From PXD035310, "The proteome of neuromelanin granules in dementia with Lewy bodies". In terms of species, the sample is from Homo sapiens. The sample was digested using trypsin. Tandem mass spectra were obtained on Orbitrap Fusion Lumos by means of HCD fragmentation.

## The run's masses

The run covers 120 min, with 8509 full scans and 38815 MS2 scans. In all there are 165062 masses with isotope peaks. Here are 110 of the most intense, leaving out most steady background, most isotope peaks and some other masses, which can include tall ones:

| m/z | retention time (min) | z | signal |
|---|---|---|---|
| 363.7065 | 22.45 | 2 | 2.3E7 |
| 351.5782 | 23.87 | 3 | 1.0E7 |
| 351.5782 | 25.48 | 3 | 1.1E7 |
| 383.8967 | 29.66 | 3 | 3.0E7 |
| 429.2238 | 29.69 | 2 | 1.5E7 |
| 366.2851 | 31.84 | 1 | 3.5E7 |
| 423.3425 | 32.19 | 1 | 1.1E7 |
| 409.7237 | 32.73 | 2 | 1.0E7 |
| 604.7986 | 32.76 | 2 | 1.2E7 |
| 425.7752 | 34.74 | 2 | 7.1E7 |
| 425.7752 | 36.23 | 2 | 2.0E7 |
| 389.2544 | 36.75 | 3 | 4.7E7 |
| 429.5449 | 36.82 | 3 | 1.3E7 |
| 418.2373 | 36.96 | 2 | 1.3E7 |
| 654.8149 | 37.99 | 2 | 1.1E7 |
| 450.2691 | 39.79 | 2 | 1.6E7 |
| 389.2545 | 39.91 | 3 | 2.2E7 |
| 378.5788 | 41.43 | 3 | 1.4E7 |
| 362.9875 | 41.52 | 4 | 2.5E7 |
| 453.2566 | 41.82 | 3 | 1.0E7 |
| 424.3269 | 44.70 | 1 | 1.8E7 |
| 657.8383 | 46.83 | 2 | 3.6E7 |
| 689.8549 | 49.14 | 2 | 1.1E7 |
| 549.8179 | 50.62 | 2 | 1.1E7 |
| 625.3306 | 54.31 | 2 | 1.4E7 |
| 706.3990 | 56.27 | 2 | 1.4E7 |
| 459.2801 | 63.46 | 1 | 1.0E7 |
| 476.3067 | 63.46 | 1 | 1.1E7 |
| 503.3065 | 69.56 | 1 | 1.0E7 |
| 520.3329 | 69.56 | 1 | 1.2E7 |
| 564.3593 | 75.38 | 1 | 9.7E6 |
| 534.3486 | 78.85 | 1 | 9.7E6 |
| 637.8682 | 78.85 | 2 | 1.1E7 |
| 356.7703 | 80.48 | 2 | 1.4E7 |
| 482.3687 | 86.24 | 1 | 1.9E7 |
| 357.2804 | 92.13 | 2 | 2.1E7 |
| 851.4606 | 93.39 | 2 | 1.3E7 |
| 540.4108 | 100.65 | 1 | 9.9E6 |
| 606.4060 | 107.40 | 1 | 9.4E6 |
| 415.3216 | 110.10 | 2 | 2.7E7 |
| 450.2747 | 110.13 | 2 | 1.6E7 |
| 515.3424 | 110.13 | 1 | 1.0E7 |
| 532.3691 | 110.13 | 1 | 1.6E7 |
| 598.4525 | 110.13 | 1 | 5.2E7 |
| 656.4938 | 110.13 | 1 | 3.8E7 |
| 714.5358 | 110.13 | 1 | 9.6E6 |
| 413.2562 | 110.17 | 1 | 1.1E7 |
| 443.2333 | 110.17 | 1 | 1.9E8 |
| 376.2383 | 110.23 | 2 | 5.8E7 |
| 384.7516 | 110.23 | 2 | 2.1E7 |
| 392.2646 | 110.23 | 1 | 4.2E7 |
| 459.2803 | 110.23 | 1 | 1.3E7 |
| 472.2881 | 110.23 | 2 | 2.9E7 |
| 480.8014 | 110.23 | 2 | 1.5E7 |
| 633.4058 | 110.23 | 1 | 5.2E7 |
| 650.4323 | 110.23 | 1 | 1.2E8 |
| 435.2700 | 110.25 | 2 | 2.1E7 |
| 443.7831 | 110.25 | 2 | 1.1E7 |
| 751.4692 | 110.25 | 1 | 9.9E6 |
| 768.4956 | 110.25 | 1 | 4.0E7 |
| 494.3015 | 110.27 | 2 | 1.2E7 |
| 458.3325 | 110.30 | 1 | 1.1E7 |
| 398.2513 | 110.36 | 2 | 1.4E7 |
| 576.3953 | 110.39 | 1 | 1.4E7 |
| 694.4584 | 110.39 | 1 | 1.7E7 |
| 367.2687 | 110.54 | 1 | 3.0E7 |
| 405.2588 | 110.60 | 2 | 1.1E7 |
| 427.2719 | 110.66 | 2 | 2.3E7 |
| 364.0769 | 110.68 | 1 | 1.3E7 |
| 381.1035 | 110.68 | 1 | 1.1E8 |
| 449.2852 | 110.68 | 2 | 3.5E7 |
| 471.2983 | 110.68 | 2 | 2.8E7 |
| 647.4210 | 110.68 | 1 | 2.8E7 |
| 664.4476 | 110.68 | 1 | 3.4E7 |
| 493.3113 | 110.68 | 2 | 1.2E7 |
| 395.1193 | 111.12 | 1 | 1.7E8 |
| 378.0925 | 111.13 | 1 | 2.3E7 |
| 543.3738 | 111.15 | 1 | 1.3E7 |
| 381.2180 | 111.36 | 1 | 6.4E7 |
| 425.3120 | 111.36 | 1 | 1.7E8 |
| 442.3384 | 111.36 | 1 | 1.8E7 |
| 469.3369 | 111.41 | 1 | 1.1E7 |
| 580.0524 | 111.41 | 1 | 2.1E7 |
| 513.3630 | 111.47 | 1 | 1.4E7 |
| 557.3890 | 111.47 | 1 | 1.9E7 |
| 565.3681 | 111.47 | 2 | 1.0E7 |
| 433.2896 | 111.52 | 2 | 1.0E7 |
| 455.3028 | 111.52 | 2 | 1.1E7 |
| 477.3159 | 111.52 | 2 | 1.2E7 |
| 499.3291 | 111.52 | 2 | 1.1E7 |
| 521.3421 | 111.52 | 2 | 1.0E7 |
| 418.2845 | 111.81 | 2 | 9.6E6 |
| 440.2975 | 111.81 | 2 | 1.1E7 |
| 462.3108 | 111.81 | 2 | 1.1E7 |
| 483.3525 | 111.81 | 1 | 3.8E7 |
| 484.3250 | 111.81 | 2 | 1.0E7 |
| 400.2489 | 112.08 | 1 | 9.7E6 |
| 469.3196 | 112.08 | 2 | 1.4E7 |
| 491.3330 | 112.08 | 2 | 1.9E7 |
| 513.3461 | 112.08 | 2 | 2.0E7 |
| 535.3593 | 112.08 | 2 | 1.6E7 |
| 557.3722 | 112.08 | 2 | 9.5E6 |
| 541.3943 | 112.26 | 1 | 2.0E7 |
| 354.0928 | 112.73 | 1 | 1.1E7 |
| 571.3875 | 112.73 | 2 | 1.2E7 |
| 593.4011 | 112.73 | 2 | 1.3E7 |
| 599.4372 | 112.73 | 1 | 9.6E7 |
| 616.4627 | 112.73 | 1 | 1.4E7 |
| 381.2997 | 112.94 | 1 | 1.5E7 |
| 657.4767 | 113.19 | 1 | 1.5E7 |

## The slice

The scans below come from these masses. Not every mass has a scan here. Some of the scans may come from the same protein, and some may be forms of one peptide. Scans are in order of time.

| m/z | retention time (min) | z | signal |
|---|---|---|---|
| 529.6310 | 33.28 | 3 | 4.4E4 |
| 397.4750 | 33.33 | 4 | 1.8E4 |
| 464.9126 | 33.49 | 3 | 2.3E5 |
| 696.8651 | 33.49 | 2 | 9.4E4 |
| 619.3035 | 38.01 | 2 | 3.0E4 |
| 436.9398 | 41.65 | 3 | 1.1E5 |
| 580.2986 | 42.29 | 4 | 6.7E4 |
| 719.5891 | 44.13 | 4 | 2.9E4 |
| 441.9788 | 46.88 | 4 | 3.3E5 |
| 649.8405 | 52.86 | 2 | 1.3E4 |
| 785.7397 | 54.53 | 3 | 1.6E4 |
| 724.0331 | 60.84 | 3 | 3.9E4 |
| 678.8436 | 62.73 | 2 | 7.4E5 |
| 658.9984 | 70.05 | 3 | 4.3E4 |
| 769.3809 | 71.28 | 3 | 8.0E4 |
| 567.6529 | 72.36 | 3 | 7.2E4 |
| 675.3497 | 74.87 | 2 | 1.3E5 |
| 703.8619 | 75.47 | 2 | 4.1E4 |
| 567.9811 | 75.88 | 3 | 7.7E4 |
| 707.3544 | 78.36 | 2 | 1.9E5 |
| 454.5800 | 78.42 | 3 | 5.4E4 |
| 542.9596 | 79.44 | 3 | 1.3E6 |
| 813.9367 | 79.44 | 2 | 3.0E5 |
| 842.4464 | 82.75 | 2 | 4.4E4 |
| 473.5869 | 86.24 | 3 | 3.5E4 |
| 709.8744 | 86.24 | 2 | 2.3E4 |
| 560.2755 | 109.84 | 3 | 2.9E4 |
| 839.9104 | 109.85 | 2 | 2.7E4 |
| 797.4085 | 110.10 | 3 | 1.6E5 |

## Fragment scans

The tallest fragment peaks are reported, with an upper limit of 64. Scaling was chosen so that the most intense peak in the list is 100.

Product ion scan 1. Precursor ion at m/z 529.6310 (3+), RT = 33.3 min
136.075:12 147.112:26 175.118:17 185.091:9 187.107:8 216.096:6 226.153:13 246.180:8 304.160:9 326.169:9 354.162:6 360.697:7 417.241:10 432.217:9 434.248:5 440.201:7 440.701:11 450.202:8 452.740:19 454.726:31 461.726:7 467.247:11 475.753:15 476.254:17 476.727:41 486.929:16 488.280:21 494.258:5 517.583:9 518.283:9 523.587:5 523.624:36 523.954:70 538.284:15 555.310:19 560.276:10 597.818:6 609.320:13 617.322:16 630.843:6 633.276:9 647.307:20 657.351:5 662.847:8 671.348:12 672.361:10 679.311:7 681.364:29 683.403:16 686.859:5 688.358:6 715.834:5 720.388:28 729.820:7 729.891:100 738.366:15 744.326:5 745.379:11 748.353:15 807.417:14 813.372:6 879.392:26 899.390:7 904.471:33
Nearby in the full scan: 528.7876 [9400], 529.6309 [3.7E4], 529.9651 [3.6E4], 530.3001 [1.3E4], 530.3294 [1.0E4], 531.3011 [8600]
Candidates:
* KPTLDKPSPETFVK | secure, 99%
Protein: Very-long-chain 3-oxoacyl-CoA reductase (HSD17B12, Q53GQ0)
Peaks accounted for: 147.112 [y(1)], 185.091 [int. PS], 226.153 [b(2)], 246.180 [y(2)], 360.697 [y(6)(2+)], 434.248 [b(8)(2+)], 452.740 [y(8)(2+)], 486.929 [y(13)(3+)], 523.624 [p-18(3+)], 523.954 [p-17(3+)], 538.284 [b(5)-17], 555.310 [b(5)], 597.818 [b(11)(2+)], 630.843 [y(11)(2+)], 671.348 [b(12)(2+)], 672.361 [y(12)-18(2+)], 681.364 [y(12)(2+)], 683.403 [b(6)], 720.388 [y(6)], 729.891 [y(13)(2+)], 807.417 [y(7)], 904.471 [y(8)]

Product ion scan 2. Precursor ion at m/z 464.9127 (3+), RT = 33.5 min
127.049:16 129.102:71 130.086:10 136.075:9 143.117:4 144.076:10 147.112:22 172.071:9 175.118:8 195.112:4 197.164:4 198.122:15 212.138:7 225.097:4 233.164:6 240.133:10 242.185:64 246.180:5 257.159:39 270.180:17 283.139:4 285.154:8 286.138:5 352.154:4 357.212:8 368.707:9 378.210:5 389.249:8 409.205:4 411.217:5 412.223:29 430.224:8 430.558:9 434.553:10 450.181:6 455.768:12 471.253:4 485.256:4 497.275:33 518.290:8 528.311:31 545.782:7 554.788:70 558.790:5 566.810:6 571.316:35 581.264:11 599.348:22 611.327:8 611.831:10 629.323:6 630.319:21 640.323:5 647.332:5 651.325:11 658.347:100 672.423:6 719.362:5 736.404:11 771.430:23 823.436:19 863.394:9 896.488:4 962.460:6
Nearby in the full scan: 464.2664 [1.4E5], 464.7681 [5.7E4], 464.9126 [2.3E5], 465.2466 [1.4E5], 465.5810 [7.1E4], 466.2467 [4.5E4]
Candidates:
* (cam)-NLDGISHAPNAVK | probable, 85%
Protein: Gamma-glutamyl hydrolase (GGH, Q92820)
Peaks accounted for: 129.102 [y(1)-18], 130.086 [y(1)-17], 144.076 [a(1)], 147.112 [y(1)], 172.071 [b(1)], 246.180 [y(2)], 257.159 [a(2)], 283.139 [int. APN], 285.154 [b(2)], 286.138 [int. LDG], 368.707 [y(7)(2+)], 412.223 [y(8)(2+)], 497.275 [y(10)(2+)], 528.311 [y(5)], 545.782 [y(11)-18(2+)], 554.788 [y(11)(2+)], 599.348 [y(6)], 611.327 [y(12)(2+)], 611.831 [y(12)(2+) 13C], 736.404 [y(7)], 823.436 [y(8)], 962.460 [b(9)]

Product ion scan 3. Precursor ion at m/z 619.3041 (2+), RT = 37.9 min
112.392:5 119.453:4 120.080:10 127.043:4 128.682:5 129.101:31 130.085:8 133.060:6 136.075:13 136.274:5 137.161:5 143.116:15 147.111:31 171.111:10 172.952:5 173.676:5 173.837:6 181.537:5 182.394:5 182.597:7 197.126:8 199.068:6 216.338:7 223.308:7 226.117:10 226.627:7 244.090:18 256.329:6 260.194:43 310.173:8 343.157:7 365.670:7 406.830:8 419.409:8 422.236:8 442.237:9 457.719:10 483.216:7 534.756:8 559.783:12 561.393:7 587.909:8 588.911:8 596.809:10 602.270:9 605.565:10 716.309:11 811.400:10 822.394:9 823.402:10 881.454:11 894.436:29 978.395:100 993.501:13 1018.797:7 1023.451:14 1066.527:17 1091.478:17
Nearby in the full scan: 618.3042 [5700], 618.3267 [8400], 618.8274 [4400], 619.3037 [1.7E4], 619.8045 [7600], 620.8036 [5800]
Candidates:
* (cam)-RLDC(cam)NFDIK | uncertain, 45%
* RLD(cam)C(cam)NFDIK | outside chance, 15%
Protein: E3 ubiquitin-protein ligase RNF13 (RNF13, O43567), if the peptide is right
Fragments explained for the leading candidate: 120.080 [imm F], 129.101 [y(1)-18], 130.085 [y(1)-17], 147.111 [y(1)], 260.194 [y(2)], 442.237 [b(3)], 602.270 [b(4)], 716.309 [b(5)], 978.395 [b(7)], 1091.478 [b(8)]

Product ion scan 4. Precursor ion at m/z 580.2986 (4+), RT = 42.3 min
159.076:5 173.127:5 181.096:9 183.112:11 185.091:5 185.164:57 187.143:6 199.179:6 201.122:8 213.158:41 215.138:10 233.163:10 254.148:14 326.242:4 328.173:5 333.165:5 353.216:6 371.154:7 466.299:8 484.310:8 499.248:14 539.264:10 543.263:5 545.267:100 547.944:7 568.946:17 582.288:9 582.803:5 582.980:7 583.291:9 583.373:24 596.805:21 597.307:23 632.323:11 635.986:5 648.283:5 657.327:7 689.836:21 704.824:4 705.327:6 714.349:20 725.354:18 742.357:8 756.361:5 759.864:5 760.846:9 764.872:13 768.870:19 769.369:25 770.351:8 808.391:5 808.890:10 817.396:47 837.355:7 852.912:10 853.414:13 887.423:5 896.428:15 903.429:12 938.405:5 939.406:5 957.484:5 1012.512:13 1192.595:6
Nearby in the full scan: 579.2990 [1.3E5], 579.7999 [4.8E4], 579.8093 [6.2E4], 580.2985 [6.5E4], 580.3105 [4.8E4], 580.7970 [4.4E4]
Candidates: not identified

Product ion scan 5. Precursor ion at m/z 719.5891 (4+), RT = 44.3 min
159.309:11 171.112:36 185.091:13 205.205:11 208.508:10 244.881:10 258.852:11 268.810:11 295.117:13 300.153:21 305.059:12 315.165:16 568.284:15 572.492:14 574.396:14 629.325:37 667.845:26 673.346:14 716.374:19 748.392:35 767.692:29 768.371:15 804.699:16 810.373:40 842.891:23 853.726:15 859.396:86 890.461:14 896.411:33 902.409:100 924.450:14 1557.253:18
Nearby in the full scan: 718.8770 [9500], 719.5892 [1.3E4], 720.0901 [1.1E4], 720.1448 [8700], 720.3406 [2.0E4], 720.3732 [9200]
Candidates:
* GIEFEDESSDRDARPALETQPQQEK | uncertain, 60%
Protein: Soluble lamin-associated protein of 75 kDa (FAM169A, Q9Y6X4), if the peptide is right
Peaks accounted for: 171.112 [b(2)], 300.153 [b(3)], 315.165 [y(5)(2+)], 629.325 [y(5)], 748.392 [y(13)(2+)], 810.373 [y(21)(3+)], 859.396 [y(22)(3+)], 902.409 [y(23)(3+)]

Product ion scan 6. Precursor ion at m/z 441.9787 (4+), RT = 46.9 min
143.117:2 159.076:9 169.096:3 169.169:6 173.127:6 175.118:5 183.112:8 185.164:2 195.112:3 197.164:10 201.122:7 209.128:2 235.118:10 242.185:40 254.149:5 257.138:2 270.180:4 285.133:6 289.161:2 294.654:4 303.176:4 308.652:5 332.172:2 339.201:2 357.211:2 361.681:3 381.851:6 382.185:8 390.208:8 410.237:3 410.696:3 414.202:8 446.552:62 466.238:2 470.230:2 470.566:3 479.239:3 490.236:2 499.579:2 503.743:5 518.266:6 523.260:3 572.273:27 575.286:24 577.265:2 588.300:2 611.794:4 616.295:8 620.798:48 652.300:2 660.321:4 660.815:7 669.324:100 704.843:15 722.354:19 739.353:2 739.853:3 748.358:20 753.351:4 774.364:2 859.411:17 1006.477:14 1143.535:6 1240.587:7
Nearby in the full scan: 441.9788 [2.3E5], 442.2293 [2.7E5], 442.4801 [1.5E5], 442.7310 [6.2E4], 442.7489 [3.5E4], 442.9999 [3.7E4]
Candidates:
* (cam)-VLSAPPHFHFGQTNR | uncertain, 55%
Protein: Elongation factor 1-gamma (EEF1G, P26641), if the peptide is right
Peaks accounted for: 159.076 [int. SA], 169.096 [int. AP], 173.127 [int. LS-28], 175.118 [y(1)], 183.112 [int. LS-18], 195.112 [int. PP], 201.122 [int. LS], 235.118 [int. PH], 242.185 [a(2)], 257.138 [int. HF-28], 270.180 [b(2)], 285.133 [int. HF], 289.161 [y(2)], 332.172 [int. PPH], 339.201 [b(3)-18], 357.211 [b(3)], 361.681 [y(6)(2+)], 381.851 [y(9)(3+)], 382.185 [int. PHF], 390.208 [y(3)], 410.237 [b(4)-18], 414.202 [y(10)(3+)], 446.552 [y(11)(3+)], 470.230 [y(12)(3+)], 470.566 [y(12)(3+) 13C], 479.239 [int. PPHF], 503.743 [y(8)(2+)], 518.266 [y(4)], 572.273 [y(9)(2+)], 575.286 [y(5)], 611.794 [y(10)-18(2+)], 616.295 [int. PPHFH], 620.798 [y(10)(2+)], 660.321 [y(11)-18(2+)], 660.815 [y(11)-17(2+)], 669.324 [y(11)(2+)], 704.843 [y(12)(2+)], 722.354 [y(6)], 739.353 [y(13)-18(2+)], 739.853 [y(13)-18(2+) 13C], 748.358 [y(13)(2+)], 859.411 [y(7)], 1006.477 [y(8)], 1143.535 [y(9)], 1240.587 [y(10)]

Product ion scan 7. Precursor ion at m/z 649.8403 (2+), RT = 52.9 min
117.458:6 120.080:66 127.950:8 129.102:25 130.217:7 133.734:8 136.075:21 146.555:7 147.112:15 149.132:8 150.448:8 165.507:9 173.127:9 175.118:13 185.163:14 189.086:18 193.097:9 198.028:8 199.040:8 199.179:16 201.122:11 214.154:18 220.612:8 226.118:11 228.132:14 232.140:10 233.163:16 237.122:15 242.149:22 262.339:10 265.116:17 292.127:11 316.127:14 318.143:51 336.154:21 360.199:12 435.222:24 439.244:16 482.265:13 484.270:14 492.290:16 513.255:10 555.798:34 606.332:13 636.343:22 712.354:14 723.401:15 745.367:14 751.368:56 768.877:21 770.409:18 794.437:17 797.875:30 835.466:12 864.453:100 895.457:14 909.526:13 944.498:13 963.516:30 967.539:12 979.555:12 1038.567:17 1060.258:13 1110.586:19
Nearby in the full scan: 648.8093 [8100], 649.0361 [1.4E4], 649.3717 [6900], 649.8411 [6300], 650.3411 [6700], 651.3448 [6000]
Candidates:
* STFVLDEFK(cam)R | uncertain, 40%
* STFVLDE(cam)FKR | outside chance, 35%
Protein: Elongation factor 1-gamma (EEF1G, P26641), if the peptide is right
Fragments explained for the leading candidate: 120.080 [imm F], 175.118 [y(1)], 189.086 [b(2)], 318.143 [b(3)-18], 336.154 [b(3)], 435.222 [b(4)], 482.265 [y(7)(2+)], 555.798 [y(8)(2+)], 636.343 [y(4)], 751.368 [y(5)], 864.453 [y(6)], 963.516 [y(7)], 1110.586 [y(8)]

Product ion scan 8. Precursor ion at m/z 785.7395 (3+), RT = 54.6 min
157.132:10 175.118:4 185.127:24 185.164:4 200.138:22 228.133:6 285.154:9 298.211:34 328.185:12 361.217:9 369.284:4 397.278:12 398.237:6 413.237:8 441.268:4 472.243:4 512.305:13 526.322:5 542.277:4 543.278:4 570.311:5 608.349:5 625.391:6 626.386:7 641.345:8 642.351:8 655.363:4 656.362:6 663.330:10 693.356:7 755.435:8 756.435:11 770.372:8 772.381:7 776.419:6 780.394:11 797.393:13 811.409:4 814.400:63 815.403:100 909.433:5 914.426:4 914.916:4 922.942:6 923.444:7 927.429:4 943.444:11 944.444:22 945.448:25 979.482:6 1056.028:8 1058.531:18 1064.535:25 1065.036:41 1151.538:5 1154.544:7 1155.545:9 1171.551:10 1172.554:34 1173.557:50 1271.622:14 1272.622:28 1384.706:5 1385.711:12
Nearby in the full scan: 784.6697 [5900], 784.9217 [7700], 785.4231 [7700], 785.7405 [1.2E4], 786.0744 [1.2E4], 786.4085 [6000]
Candidates:
* (cam)-AVGLISHVLEQNQEGDAAYRK | outside chance, 35%
Protein: Methylglutaconyl-CoA hydratase, mitochondrial (AUH, Q13825), if the peptide is right
Peaks accounted for: 200.138 [a(2)], 228.133 [b(2)], 285.154 [b(3)], 398.237 [b(4)], 608.349 [y(5)], 780.394 [y(7)], 909.433 [y(8)], 914.426 [y(16)-17(2+)], 922.942 [y(16)(2+)], 923.444 [y(16)(2+) 13C], 979.482 [y(17)(2+)], 1056.028 [y(19)-17(2+)], 1064.535 [y(19)(2+)], 1065.036 [y(19)(2+) 13C], 1151.538 [y(10)]

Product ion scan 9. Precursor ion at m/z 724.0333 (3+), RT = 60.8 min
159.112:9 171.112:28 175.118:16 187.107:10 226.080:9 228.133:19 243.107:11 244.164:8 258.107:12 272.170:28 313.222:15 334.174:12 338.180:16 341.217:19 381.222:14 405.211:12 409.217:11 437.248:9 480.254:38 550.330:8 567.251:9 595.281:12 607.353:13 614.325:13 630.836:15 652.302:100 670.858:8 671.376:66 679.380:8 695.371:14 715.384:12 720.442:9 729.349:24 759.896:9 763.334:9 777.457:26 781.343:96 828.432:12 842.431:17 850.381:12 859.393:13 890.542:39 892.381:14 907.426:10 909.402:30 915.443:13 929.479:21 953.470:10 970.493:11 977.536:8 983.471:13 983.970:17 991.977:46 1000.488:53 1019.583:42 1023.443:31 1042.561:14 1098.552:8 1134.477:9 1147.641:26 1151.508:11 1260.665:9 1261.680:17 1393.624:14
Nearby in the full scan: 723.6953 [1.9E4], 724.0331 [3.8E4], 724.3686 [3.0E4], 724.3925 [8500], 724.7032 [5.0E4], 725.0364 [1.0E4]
Candidates:
* AVGLISHVLEQNQEGDAAYR | secure, 99%
Protein: Methylglutaconyl-CoA hydratase, mitochondrial (AUH, Q13825)
Peaks accounted for: 171.112 [b(2)], 175.118 [y(1)], 228.133 [b(3)], 243.107 [int. QN], 258.107 [int. EQ], 313.222 [a(4)], 338.180 [y(2)], 341.217 [b(4)], 409.217 [y(3)], 437.248 [int. ISHV], 480.254 [y(4)], 567.251 [y(10)-18(2+)], 595.281 [y(5)], 652.302 [y(6)], 695.371 [b(13)(2+)], 759.896 [b(14)(2+)], 763.334 [y(7)-18], 777.457 [b(8)], 781.343 [y(7)], 850.381 [y(15)-17(2+)], 890.542 [b(9)], 892.381 [y(8)-17], 909.402 [y(8)], 915.443 [y(16)(2+)], 991.977 [y(18)-17(2+)], 1000.488 [y(18)(2+)], 1019.583 [b(10)], 1023.443 [y(9)], 1134.477 [y(10)-17], 1147.641 [b(11)], 1151.508 [y(10)], 1261.680 [b(12)], 1393.624 [y(12)]

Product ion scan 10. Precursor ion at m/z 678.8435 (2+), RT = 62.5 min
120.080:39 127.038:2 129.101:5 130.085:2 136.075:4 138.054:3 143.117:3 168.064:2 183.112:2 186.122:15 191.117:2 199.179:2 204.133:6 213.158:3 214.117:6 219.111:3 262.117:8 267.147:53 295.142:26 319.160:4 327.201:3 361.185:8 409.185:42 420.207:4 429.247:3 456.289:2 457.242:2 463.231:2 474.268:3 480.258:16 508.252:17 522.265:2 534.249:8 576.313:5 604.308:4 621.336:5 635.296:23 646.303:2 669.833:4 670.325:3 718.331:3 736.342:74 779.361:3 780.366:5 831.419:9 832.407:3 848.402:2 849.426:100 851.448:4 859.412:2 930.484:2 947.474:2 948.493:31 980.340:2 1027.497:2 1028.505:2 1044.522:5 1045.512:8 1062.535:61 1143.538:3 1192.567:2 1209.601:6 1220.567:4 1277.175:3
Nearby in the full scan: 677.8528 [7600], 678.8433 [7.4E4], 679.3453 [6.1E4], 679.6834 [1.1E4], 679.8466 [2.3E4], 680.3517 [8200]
Candidates:
* FFNVLTTNTDGK | secure, 99%
Protein: Gamma-glutamyl hydrolase (GGH, Q92820)
Peaks accounted for: 120.080 [imm F], 129.101 [y(1)-18], 130.085 [y(1)-17], 186.122 [y(2)-18], 204.133 [y(2)], 213.158 [int. VL], 214.117 [int. NV], 262.117 [int. FN], 267.147 [a(2)], 295.142 [b(2)], 319.160 [y(3)], 327.201 [int. NVL], 361.185 [int. FNV], 409.185 [b(3)], 420.207 [y(4)], 474.268 [int. FNVL], 480.258 [a(4)], 508.252 [b(4)], 534.249 [y(5)], 604.308 [b(5)-17], 621.336 [b(5)], 635.296 [y(6)], 669.833 [p-18(2+)], 670.325 [p-17(2+)], 718.331 [y(7)-18], 736.342 [y(7)], 831.419 [y(8)-18], 832.407 [y(8)-17], 849.426 [y(8)], 930.484 [y(9)-18], 948.493 [y(9)], 1044.522 [y(10)-18], 1045.512 [y(10)-17], 1062.535 [y(10)], 1192.567 [b(11)-18], 1209.601 [y(11)]

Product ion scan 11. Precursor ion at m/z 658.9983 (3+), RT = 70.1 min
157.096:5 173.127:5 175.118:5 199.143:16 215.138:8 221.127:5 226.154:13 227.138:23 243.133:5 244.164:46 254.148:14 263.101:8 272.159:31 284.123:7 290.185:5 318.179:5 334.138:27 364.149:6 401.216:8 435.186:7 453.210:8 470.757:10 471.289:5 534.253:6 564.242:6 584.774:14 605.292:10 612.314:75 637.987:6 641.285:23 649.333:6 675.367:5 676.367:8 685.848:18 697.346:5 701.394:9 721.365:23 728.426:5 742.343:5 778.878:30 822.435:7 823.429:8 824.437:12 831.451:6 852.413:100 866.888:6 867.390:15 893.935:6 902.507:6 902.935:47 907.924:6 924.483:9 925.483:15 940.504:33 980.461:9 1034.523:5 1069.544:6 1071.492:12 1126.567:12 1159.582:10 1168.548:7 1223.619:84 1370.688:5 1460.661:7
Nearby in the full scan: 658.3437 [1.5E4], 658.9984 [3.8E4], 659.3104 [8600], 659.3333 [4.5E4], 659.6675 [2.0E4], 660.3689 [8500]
Candidates:
* (cam)-ITFDAFPGEPDKELNPK | favoured, 80%
Protein: Aminoacyl tRNA synthase complex-interacting multifunctional protein 1 (AIMP1, Q12904), if the peptide is right
Peaks accounted for: 215.138 [int. EL-28], 226.154 [y(2)-18], 227.138 [y(2)-17], 243.133 [int. EL], 244.164 [y(2)], 254.148 [b(2)-18], 263.101 [int. FD], 272.159 [b(2)], 284.123 [int. PGE], 334.138 [int. FDA], 364.149 [int. TFD], 401.216 [b(3)-18], 435.186 [int. TFDA], 470.757 [y(8)(2+)], 471.289 [y(4)], 534.253 [b(4)], 605.292 [b(5)], 612.314 [y(11)(2+)], 685.848 [y(12)(2+)], 697.346 [int. PDKELN], 721.365 [y(13)(2+)], 728.426 [y(6)], 778.878 [y(14)(2+)], 852.413 [y(15)(2+)], 893.935 [y(16)-18(2+)], 902.935 [y(16)(2+)], 940.504 [y(8)], 1069.544 [y(9)], 1126.567 [y(10)], 1223.619 [y(11)], 1370.688 [y(12)]

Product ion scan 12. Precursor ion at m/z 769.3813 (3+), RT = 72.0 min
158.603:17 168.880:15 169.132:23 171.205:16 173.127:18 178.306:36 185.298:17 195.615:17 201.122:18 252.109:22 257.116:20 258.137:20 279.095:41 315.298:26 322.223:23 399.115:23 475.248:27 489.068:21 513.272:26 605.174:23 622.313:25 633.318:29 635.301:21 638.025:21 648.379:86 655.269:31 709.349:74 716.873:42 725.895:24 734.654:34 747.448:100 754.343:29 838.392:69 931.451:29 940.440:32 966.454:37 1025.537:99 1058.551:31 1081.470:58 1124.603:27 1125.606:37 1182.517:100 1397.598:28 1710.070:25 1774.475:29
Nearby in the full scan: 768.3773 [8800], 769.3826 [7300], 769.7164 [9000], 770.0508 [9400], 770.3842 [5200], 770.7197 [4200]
Candidates:
* GAHGIIVVYDVTDQESFN(deam)NVK | uncertain, 50%
* GAHGIIVVYDVTDQESFNN(deam)VK | uncertain, 45%
Protein: Ras-related protein Rab-1A (RAB1A, P62820)
Fragments explained for the leading candidate: 173.127 [int. VT-28], 201.122 [int. VT], 279.095 [int. YD], 475.248 [y(4)], 513.272 [b(10)(2+)], 622.313 [y(5)], 648.379 [b(7)], 709.349 [y(6)], 747.448 [b(8)], 838.392 [y(7)], 966.454 [y(8)], 1025.537 [b(10)], 1081.470 [y(9)], 1124.603 [b(11)], 1125.606 [b(11) 13C], 1182.517 [y(10)]

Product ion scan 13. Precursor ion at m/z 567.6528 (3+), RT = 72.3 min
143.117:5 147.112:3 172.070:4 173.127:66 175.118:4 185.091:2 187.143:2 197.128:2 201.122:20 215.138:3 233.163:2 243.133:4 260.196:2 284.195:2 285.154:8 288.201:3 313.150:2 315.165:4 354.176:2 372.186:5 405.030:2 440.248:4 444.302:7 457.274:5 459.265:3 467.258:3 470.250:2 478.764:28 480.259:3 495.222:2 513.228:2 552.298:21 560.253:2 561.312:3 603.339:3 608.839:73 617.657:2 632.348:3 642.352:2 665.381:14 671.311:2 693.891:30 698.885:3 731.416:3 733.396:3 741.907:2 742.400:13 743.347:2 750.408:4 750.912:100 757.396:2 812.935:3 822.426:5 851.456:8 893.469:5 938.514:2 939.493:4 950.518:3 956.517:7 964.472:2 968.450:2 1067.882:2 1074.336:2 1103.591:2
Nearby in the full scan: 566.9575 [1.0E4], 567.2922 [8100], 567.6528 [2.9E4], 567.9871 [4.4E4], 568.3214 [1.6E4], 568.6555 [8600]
Candidates:
* SINGILFPGGSVDLRR | secure, 99%
Protein: Gamma-glutamyl hydrolase (GGH, Q92820)
Peaks accounted for: 172.070 [int. NG], 173.127 [a(2)], 175.118 [y(1)], 201.122 [b(2)], 284.195 [int. GIL], 285.154 [int. ING], 315.165 [b(3)], 354.176 [b(4)-18], 372.186 [b(4)], 444.302 [y(3)], 467.258 [b(5)-18], 470.250 [y(9)-17(2+)], 478.764 [y(9)(2+)], 513.228 [int. PGGSVD], 552.298 [y(10)(2+)], 608.839 [y(11)(2+)], 665.381 [y(12)(2+)], 693.891 [y(13)(2+)], 741.907 [y(14)-18(2+)], 742.400 [y(14)-17(2+)], 750.912 [y(14)(2+)], 939.493 [b(10)-17], 956.517 [b(10)], 1103.591 [y(10)]
Looks chimeric with: THVADFAPEVAWVTR/3 at m/z 566.96, with 561.312 [y(4)], 632.348 [y(5)], 671.311 [b(6)], 731.416 [y(6)]

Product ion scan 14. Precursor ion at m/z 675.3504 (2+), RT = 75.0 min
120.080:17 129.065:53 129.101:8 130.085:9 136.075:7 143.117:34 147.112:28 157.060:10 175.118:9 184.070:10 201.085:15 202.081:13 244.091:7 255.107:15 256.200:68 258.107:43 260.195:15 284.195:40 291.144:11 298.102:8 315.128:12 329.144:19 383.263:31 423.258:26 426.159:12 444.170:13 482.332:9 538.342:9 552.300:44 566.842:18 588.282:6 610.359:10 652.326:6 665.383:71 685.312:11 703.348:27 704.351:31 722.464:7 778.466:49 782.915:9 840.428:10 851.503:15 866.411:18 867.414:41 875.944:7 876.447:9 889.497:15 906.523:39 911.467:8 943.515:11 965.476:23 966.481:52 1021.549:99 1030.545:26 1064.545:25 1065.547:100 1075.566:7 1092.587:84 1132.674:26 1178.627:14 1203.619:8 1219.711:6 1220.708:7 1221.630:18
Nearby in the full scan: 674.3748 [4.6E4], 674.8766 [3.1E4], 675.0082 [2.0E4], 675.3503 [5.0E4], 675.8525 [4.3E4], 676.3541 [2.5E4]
Candidates:
* GAEADQIIEYLK | secure, 99%
Protein: Aminoacyl tRNA synthase complex-interacting multifunctional protein 1 (AIMP1, Q12904)
Peaks accounted for: 129.065 [b(2)], 129.101 [y(1)-18], 130.085 [y(1)-17], 136.075 [imm Y], 147.112 [y(1)], 201.085 [int. AE], 244.091 [int. DQ], 258.107 [b(3)], 260.195 [y(2)], 315.128 [int. ADQ], 329.144 [b(4)], 423.258 [y(3)], 426.159 [b(5)-18], 444.170 [b(5)], 552.300 [y(4)], 665.383 [y(5)], 685.312 [b(7)], 778.466 [y(6)], 889.497 [y(7)-17], 906.523 [y(7)], 1021.549 [y(8)], 1075.566 [y(9)-17], 1092.587 [y(9)], 1203.619 [y(10)-18], 1221.630 [y(10)]

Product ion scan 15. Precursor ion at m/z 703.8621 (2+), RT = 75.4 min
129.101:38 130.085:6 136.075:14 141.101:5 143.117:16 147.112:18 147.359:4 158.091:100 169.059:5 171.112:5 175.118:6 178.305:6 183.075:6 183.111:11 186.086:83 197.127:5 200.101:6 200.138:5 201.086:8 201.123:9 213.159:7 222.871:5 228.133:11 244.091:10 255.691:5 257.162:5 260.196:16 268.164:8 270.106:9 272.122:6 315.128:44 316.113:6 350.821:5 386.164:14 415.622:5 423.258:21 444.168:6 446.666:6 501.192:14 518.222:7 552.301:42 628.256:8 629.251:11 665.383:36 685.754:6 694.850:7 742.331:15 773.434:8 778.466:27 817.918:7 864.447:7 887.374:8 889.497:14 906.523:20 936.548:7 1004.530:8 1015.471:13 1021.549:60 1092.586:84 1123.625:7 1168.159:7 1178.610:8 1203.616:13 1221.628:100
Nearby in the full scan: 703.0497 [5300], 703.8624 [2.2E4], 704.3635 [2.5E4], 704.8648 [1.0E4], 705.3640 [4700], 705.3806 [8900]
Relative to scan 14, the neutral mass is about 57.02 Da heavier. Shared peaks include scan 14's y(3), y(4), y(5), y(6), y(7), y(8), y(9) and y(10). Shifted by that mass: that scan's b(2) to 186.086, b(3) to 315.128, b(4) to 386.164, b(5) to 501.192, b(7) to 742.331.
Candidates:
* (cam)-GAEADQIIEYLK | favoured, 75%
Protein: Aminoacyl tRNA synthase complex-interacting multifunctional protein 1 (AIMP1, Q12904), if the peptide is right
Peaks accounted for: 129.101 [y(1)-18], 130.085 [y(1)-17], 136.075 [imm Y], 147.112 [y(1)], 158.091 [a(2)], 183.075 [int. AE-18], 186.086 [b(2)], 201.086 [int. AE], 244.091 [int. DQ], 260.196 [y(2)], 272.122 [int. AEA], 315.128 [b(3)], 316.113 [int. EAD], 386.164 [b(4)], 423.258 [y(3)], 444.168 [int. EADQ], 501.192 [b(5)], 552.301 [y(4)], 629.251 [b(6)], 665.383 [y(5)], 694.850 [p-18(2+)], 742.331 [b(7)], 778.466 [y(6)], 889.497 [y(7)-17], 906.523 [y(7)], 1004.530 [y(8)-17], 1021.549 [y(8)], 1092.586 [y(9)], 1203.616 [y(10)-18], 1221.628 [y(10)]

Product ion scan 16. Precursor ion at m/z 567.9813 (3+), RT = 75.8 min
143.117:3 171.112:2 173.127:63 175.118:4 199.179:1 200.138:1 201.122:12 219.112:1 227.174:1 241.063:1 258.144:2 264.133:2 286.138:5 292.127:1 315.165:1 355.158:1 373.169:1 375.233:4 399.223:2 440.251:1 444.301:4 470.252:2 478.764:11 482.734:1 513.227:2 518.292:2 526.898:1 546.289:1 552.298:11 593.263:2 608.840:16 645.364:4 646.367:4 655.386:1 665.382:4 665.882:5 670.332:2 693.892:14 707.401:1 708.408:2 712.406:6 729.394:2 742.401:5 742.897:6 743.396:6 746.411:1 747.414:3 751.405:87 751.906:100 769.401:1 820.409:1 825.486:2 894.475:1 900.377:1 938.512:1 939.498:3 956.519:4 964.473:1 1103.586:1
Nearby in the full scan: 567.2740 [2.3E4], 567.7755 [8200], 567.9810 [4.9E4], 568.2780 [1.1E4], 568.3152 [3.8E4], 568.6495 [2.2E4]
Compared with scan 13, this peptide measures about 0.99 Da heavier. Recurring here: that scan's y(1), y(3), y(9)(2+), y(10), y(10)(2+), y(11)(2+), y(12)(2+) and y(13)(2+). Shifted by that mass, divided by the ion's charge: that scan's b(4) to 373.169, y(14)(2+) to 751.405.
Candidates:
* SIN(deam)GILFPGGSVDLRR | secure, 98%
Protein: Gamma-glutamyl hydrolase (GGH, Q92820)
Peaks accounted for: 143.117 [int. GI-28], 171.112 [int. GI], 173.127 [a(2)], 175.118 [y(1)], 199.179 [int. IL-28], 201.122 [b(2)], 227.174 [int. IL], 286.138 [int. IN(deam)G], 355.158 [b(4)-18], 373.169 [b(4)], 399.223 [int. IN(deam)GI], 444.301 [y(3)], 470.252 [y(9)-17(2+)], 478.764 [y(9)(2+)], 513.227 [int. PGGSVD], 552.298 [y(10)(2+)], 608.840 [y(11)(2+)], 665.382 [y(12)(2+)], 665.882 [y(12)(2+) 13C], 693.892 [y(13)(2+)], 742.401 [y(14)-18(2+)], 742.897 [y(14)-17(2+)], 743.396 [y(14)-17(2+) 13C], 746.411 [b(7)], 751.405 [y(14)(2+)], 751.906 [y(14)(2+) 13C], 938.512 [y(9)-18], 956.519 [y(9)], 1103.586 [y(10)]

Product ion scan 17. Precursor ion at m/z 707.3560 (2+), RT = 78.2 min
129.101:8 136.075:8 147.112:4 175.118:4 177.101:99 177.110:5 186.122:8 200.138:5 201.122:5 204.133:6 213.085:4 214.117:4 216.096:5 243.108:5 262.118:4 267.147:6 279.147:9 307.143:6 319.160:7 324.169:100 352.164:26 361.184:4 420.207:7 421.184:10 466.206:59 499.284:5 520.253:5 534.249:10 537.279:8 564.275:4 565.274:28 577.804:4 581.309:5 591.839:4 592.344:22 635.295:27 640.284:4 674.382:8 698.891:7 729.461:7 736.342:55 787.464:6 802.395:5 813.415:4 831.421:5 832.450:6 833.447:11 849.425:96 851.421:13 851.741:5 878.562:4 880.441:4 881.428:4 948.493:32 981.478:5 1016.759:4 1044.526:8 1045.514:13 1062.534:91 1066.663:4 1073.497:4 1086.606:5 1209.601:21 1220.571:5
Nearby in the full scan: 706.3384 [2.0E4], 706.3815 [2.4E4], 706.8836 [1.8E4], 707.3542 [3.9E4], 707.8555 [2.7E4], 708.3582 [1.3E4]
Compared with scan 10, the neutral mass is about 57.03 Da heavier. Shared peaks include scan 10's y(4), y(5), y(6), y(7), y(8), y(9), y(10) and y(11). Shifted by that mass: that scan's b(2) to 352.164, b(3) to 466.206, b(4) to 565.274.
Candidates:
* (cam)-FFNVLTTNTDGK | probable, 85%
Protein: Gamma-glutamyl hydrolase (GGH, Q92820)
Peaks accounted for: 129.101 [y(1)-18], 147.112 [y(1)], 177.101 [a(1)], 186.122 [y(2)-18], 204.133 [y(2)], 214.117 [int. NV], 216.096 [int. TN], 262.118 [int. FN], 319.160 [y(3)], 324.169 [a(2)], 352.164 [b(2)], 361.184 [int. FNV], 420.207 [y(4)], 466.206 [b(3)], 534.249 [y(5)], 537.279 [a(4)], 565.274 [b(4)], 635.295 [y(6)], 736.342 [y(7)], 831.421 [y(8)-18], 849.425 [y(8)], 948.493 [y(9)], 1044.526 [y(10)-18], 1045.514 [y(10)-17], 1062.534 [y(10)], 1209.601 [y(11)]

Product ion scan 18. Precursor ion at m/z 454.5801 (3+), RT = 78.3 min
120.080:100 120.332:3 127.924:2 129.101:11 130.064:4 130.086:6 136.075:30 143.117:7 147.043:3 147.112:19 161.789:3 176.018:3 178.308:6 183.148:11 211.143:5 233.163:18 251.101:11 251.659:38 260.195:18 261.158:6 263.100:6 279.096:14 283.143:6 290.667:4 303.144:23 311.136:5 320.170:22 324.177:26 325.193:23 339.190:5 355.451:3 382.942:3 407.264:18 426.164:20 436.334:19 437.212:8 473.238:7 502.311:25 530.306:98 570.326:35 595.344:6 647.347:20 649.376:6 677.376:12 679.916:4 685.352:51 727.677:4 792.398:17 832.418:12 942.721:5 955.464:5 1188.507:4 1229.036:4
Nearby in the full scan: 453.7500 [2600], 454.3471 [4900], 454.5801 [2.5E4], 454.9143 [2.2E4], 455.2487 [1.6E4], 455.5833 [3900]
Candidates:
* YRPLFDYFLK | secure, 99%
Protein: Isoleucine--tRNA ligase, cytoplasmic (IARS1, P41252)
Peaks accounted for: 120.080 [imm F], 129.101 [y(1)-18], 130.086 [y(1)-17], 136.075 [imm Y], 147.112 [y(1)], 183.148 [int. PL-28], 211.143 [int. PL], 233.163 [int. LF-28], 251.101 [int. DY-28], 260.195 [y(2)], 261.158 [int. LF], 263.100 [int. FD], 279.096 [int. DY], 283.143 [int. YF-28], 303.144 [b(2)-17], 311.136 [int. YF], 320.170 [b(2)], 339.190 [b(5)(2+)], 407.264 [y(3)], 426.164 [int. FDY], 473.238 [int. PLFD], 502.311 [a(4)], 530.306 [b(4)], 570.326 [y(4)], 649.376 [a(5)], 677.376 [b(5)], 685.352 [y(5)], 792.398 [b(6)], 832.418 [y(6)], 955.464 [b(7)]

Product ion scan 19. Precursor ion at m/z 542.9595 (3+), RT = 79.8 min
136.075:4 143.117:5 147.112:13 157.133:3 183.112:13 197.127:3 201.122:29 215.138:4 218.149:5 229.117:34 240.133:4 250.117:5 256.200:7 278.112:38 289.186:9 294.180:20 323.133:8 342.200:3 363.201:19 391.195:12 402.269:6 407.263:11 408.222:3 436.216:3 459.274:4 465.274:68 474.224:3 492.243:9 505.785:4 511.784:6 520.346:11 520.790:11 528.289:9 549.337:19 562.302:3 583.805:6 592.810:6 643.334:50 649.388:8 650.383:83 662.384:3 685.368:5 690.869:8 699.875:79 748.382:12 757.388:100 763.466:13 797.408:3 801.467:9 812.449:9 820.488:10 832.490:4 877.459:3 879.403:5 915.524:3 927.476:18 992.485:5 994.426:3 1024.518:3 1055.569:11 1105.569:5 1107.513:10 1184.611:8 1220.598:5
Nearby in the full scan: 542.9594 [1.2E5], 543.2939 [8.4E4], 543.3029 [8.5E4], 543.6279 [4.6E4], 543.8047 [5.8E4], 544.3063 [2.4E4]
Candidates:
* LDLTEKDYEILFK | secure, 99%
Protein: Gamma-glutamyl hydrolase (GGH, Q92820)
Peaks accounted for: 136.075 [imm Y], 147.112 [y(1)], 197.127 [int. LT-18], 201.122 [a(2)], 215.138 [int. LT], 229.117 [b(2)], 294.180 [y(2)], 342.200 [b(3)], 407.263 [y(3)], 520.346 [y(4)], 528.289 [y(8)(2+)], 583.805 [y(9)-18(2+)], 592.810 [y(9)(2+)], 643.334 [y(10)(2+)], 649.388 [y(5)], 690.869 [y(11)-18(2+)], 699.875 [y(11)(2+)], 748.382 [y(12)-18(2+)], 757.388 [y(12)(2+)], 812.449 [y(6)], 927.476 [y(7)], 1055.569 [y(8)], 1107.513 [b(9)], 1184.611 [y(9)], 1220.598 [b(10)]

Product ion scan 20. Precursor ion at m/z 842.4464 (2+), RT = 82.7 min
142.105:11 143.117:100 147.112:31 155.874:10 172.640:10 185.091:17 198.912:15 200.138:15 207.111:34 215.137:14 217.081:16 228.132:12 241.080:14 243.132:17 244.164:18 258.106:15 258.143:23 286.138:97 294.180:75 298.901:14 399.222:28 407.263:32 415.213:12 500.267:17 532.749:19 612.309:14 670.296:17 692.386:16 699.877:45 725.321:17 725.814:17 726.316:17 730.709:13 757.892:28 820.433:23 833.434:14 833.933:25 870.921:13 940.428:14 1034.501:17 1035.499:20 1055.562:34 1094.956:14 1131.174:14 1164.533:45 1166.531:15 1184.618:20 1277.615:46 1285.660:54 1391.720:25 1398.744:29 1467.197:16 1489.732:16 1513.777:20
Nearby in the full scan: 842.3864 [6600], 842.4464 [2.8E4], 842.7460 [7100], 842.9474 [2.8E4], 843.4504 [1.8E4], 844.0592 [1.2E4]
Compared with scan 19, the neutral mass is about 57.02 Da heavier. Shared peaks include that scan's y(1), y(2), y(3), y(8), y(9) and y(11)(2+). Shifted by that mass: scan 19's b(2) to 286.138, b(3) to 399.222, b(9) to 1164.533, b(10) to 1277.615.
Candidates:
* (cam)-LDLTEKDYEILFK | favoured, 80%
Protein: Gamma-glutamyl hydrolase (GGH, Q92820), if the peptide is right
Peaks accounted for: 143.117 [a(1)], 147.112 [y(1)], 215.137 [int. LT], 243.132 [int. EI], 258.143 [a(2)], 286.138 [b(2)], 294.180 [y(2)], 399.222 [b(3)], 407.263 [y(3)], 500.267 [b(4)], 699.877 [y(11)(2+)], 833.434 [p-18(2+)], 833.933 [p-17(2+)], 1035.499 [b(8)], 1055.562 [y(8)], 1164.533 [b(9)], 1184.618 [y(9)], 1277.615 [b(10)], 1285.660 [y(10)], 1398.744 [y(11)], 1513.777 [y(12)]

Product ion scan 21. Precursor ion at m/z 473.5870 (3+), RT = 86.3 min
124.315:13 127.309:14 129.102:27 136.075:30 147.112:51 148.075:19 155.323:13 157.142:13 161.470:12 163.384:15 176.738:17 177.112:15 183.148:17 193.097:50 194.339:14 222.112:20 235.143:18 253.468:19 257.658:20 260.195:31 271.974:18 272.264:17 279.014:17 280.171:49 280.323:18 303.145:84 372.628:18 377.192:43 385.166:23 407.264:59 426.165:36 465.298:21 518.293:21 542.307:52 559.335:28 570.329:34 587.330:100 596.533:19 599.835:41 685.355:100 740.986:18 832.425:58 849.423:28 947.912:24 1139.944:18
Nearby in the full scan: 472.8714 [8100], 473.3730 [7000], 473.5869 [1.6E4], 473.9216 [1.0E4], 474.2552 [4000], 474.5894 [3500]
Compared with scan 18, the neutral mass is about 57.02 Da heavier. The peaks in common include that scan's y(1), y(2), y(3), y(4), y(5) and y(6). Moved by the same mass: that scan's b(2) to 377.192, b(4) to 587.330, b(6) to 849.423.
Candidates:
* (cam)-YRPLFDYFLK | probable, 85%
Protein: Isoleucine--tRNA ligase, cytoplasmic (IARS1, P41252)
Peaks accounted for: 129.102 [y(1)-18], 136.075 [imm Y], 147.112 [y(1)], 193.097 [a(1)], 260.195 [y(2)], 377.192 [b(2)], 407.264 [y(3)], 426.165 [int. FDY], 559.335 [a(4)], 570.329 [y(4)], 587.330 [b(4)], 599.835 [y(9)(2+)], 685.355 [y(5)], 832.425 [y(6)], 849.423 [b(6)]

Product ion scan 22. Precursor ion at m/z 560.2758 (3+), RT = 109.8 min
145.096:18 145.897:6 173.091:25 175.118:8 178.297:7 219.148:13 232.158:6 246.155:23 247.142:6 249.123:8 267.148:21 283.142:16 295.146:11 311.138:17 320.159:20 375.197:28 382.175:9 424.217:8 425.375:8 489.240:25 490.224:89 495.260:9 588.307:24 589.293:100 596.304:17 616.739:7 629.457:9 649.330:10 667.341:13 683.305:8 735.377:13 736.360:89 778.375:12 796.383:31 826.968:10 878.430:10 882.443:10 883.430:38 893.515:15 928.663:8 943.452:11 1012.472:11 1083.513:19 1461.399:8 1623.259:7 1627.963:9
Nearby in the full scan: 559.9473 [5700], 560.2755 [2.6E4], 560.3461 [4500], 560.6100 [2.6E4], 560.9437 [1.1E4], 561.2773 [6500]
Candidates:
* TAFYLAEFFVN(deam)EAR | secure, 98%
Protein: Gamma-glutamyl hydrolase (GGH, Q92820)
Peaks accounted for: 145.096 [a(2)], 173.091 [b(2)], 175.118 [y(1)], 219.148 [int. FV-28], 246.155 [y(2)], 247.142 [int. FV], 283.142 [int. FY-28], 295.146 [y(5)(2+)], 311.138 [int. FY], 320.159 [b(3)], 375.197 [y(3)], 382.175 [int. AFY], 490.224 [y(4)], 495.260 [int. AFYL], 589.293 [y(5)], 596.304 [b(5)], 649.330 [b(6)-18], 667.341 [b(6)], 736.360 [y(6)], 778.375 [b(7)-18], 796.383 [b(7)], 883.430 [y(7)], 943.452 [b(8)], 1012.472 [y(8)], 1083.513 [y(9)]

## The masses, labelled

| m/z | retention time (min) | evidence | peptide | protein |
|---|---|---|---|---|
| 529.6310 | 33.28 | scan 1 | KPTLDKPSPETFVK | HSD17B12 |
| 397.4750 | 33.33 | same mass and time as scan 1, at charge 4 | KPTLDKPSPETFVK | HSD17B12 |
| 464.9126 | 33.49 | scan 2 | (cam)-NLDGISHAPNAVK | GGH |
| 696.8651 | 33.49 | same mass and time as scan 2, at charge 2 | (cam)-NLDGISHAPNAVK | GGH |
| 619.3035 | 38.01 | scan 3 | (cam)-RLDC(cam)NFDIK (only a guess) | RNF13, if the peptide is right |
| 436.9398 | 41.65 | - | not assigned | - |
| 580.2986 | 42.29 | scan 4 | not assigned | - |
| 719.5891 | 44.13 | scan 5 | GIEFEDESSDRDARPALETQPQQEK (uncertain) | FAM169A, if the peptide is right |
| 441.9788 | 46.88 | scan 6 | (cam)-VLSAPPHFHFGQTNR (uncertain) | EEF1G, if the peptide is right |
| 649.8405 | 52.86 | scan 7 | STFVLDEFK(cam)R (only a guess) | EEF1G, if the peptide is right |
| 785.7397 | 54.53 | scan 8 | (cam)-AVGLISHVLEQNQEGDAAYRK (only a guess) | AUH, if the peptide is right |
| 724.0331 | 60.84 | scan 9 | AVGLISHVLEQNQEGDAAYR | AUH |
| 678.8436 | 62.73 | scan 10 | FFNVLTTNTDGK | GGH |
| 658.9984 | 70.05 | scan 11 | (cam)-ITFDAFPGEPDKELNPK (uncertain) | AIMP1, if the peptide is right |
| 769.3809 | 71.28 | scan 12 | GAHGIIVVYDVTDQESFN(deam)NVK (site uncertain) | RAB1A |
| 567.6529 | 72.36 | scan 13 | SINGILFPGGSVDLRR | GGH |
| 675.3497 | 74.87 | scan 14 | GAEADQIIEYLK | AIMP1 |
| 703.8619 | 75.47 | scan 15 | (cam)-GAEADQIIEYLK (uncertain) | AIMP1, if the peptide is right |
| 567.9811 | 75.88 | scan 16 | SIN(deam)GILFPGGSVDLRR | GGH |
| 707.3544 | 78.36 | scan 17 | (cam)-FFNVLTTNTDGK | GGH |
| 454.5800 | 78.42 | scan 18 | YRPLFDYFLK | IARS1 |
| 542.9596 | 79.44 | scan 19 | LDLTEKDYEILFK | GGH |
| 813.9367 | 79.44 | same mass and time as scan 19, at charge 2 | LDLTEKDYEILFK | GGH |
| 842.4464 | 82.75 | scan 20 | (cam)-LDLTEKDYEILFK (uncertain) | GGH, if the peptide is right |
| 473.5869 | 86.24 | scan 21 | (cam)-YRPLFDYFLK | IARS1 |
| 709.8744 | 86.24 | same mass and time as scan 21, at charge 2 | (cam)-YRPLFDYFLK | IARS1 |
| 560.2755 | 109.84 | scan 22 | TAFYLAEFFVN(deam)EAR | GGH |
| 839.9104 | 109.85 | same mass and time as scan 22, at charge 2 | TAFYLAEFFVN(deam)EAR | GGH |
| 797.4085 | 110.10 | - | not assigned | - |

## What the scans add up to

- Scans 2, 10, 13, 16, 17, 19 and 22: 5 peptides of Gamma-glutamyl hydrolase (GGH, Q92820). These scans cover residues 76-104, 213-224 and 254-280 of its 318 residues. Scan 20 may belong here too.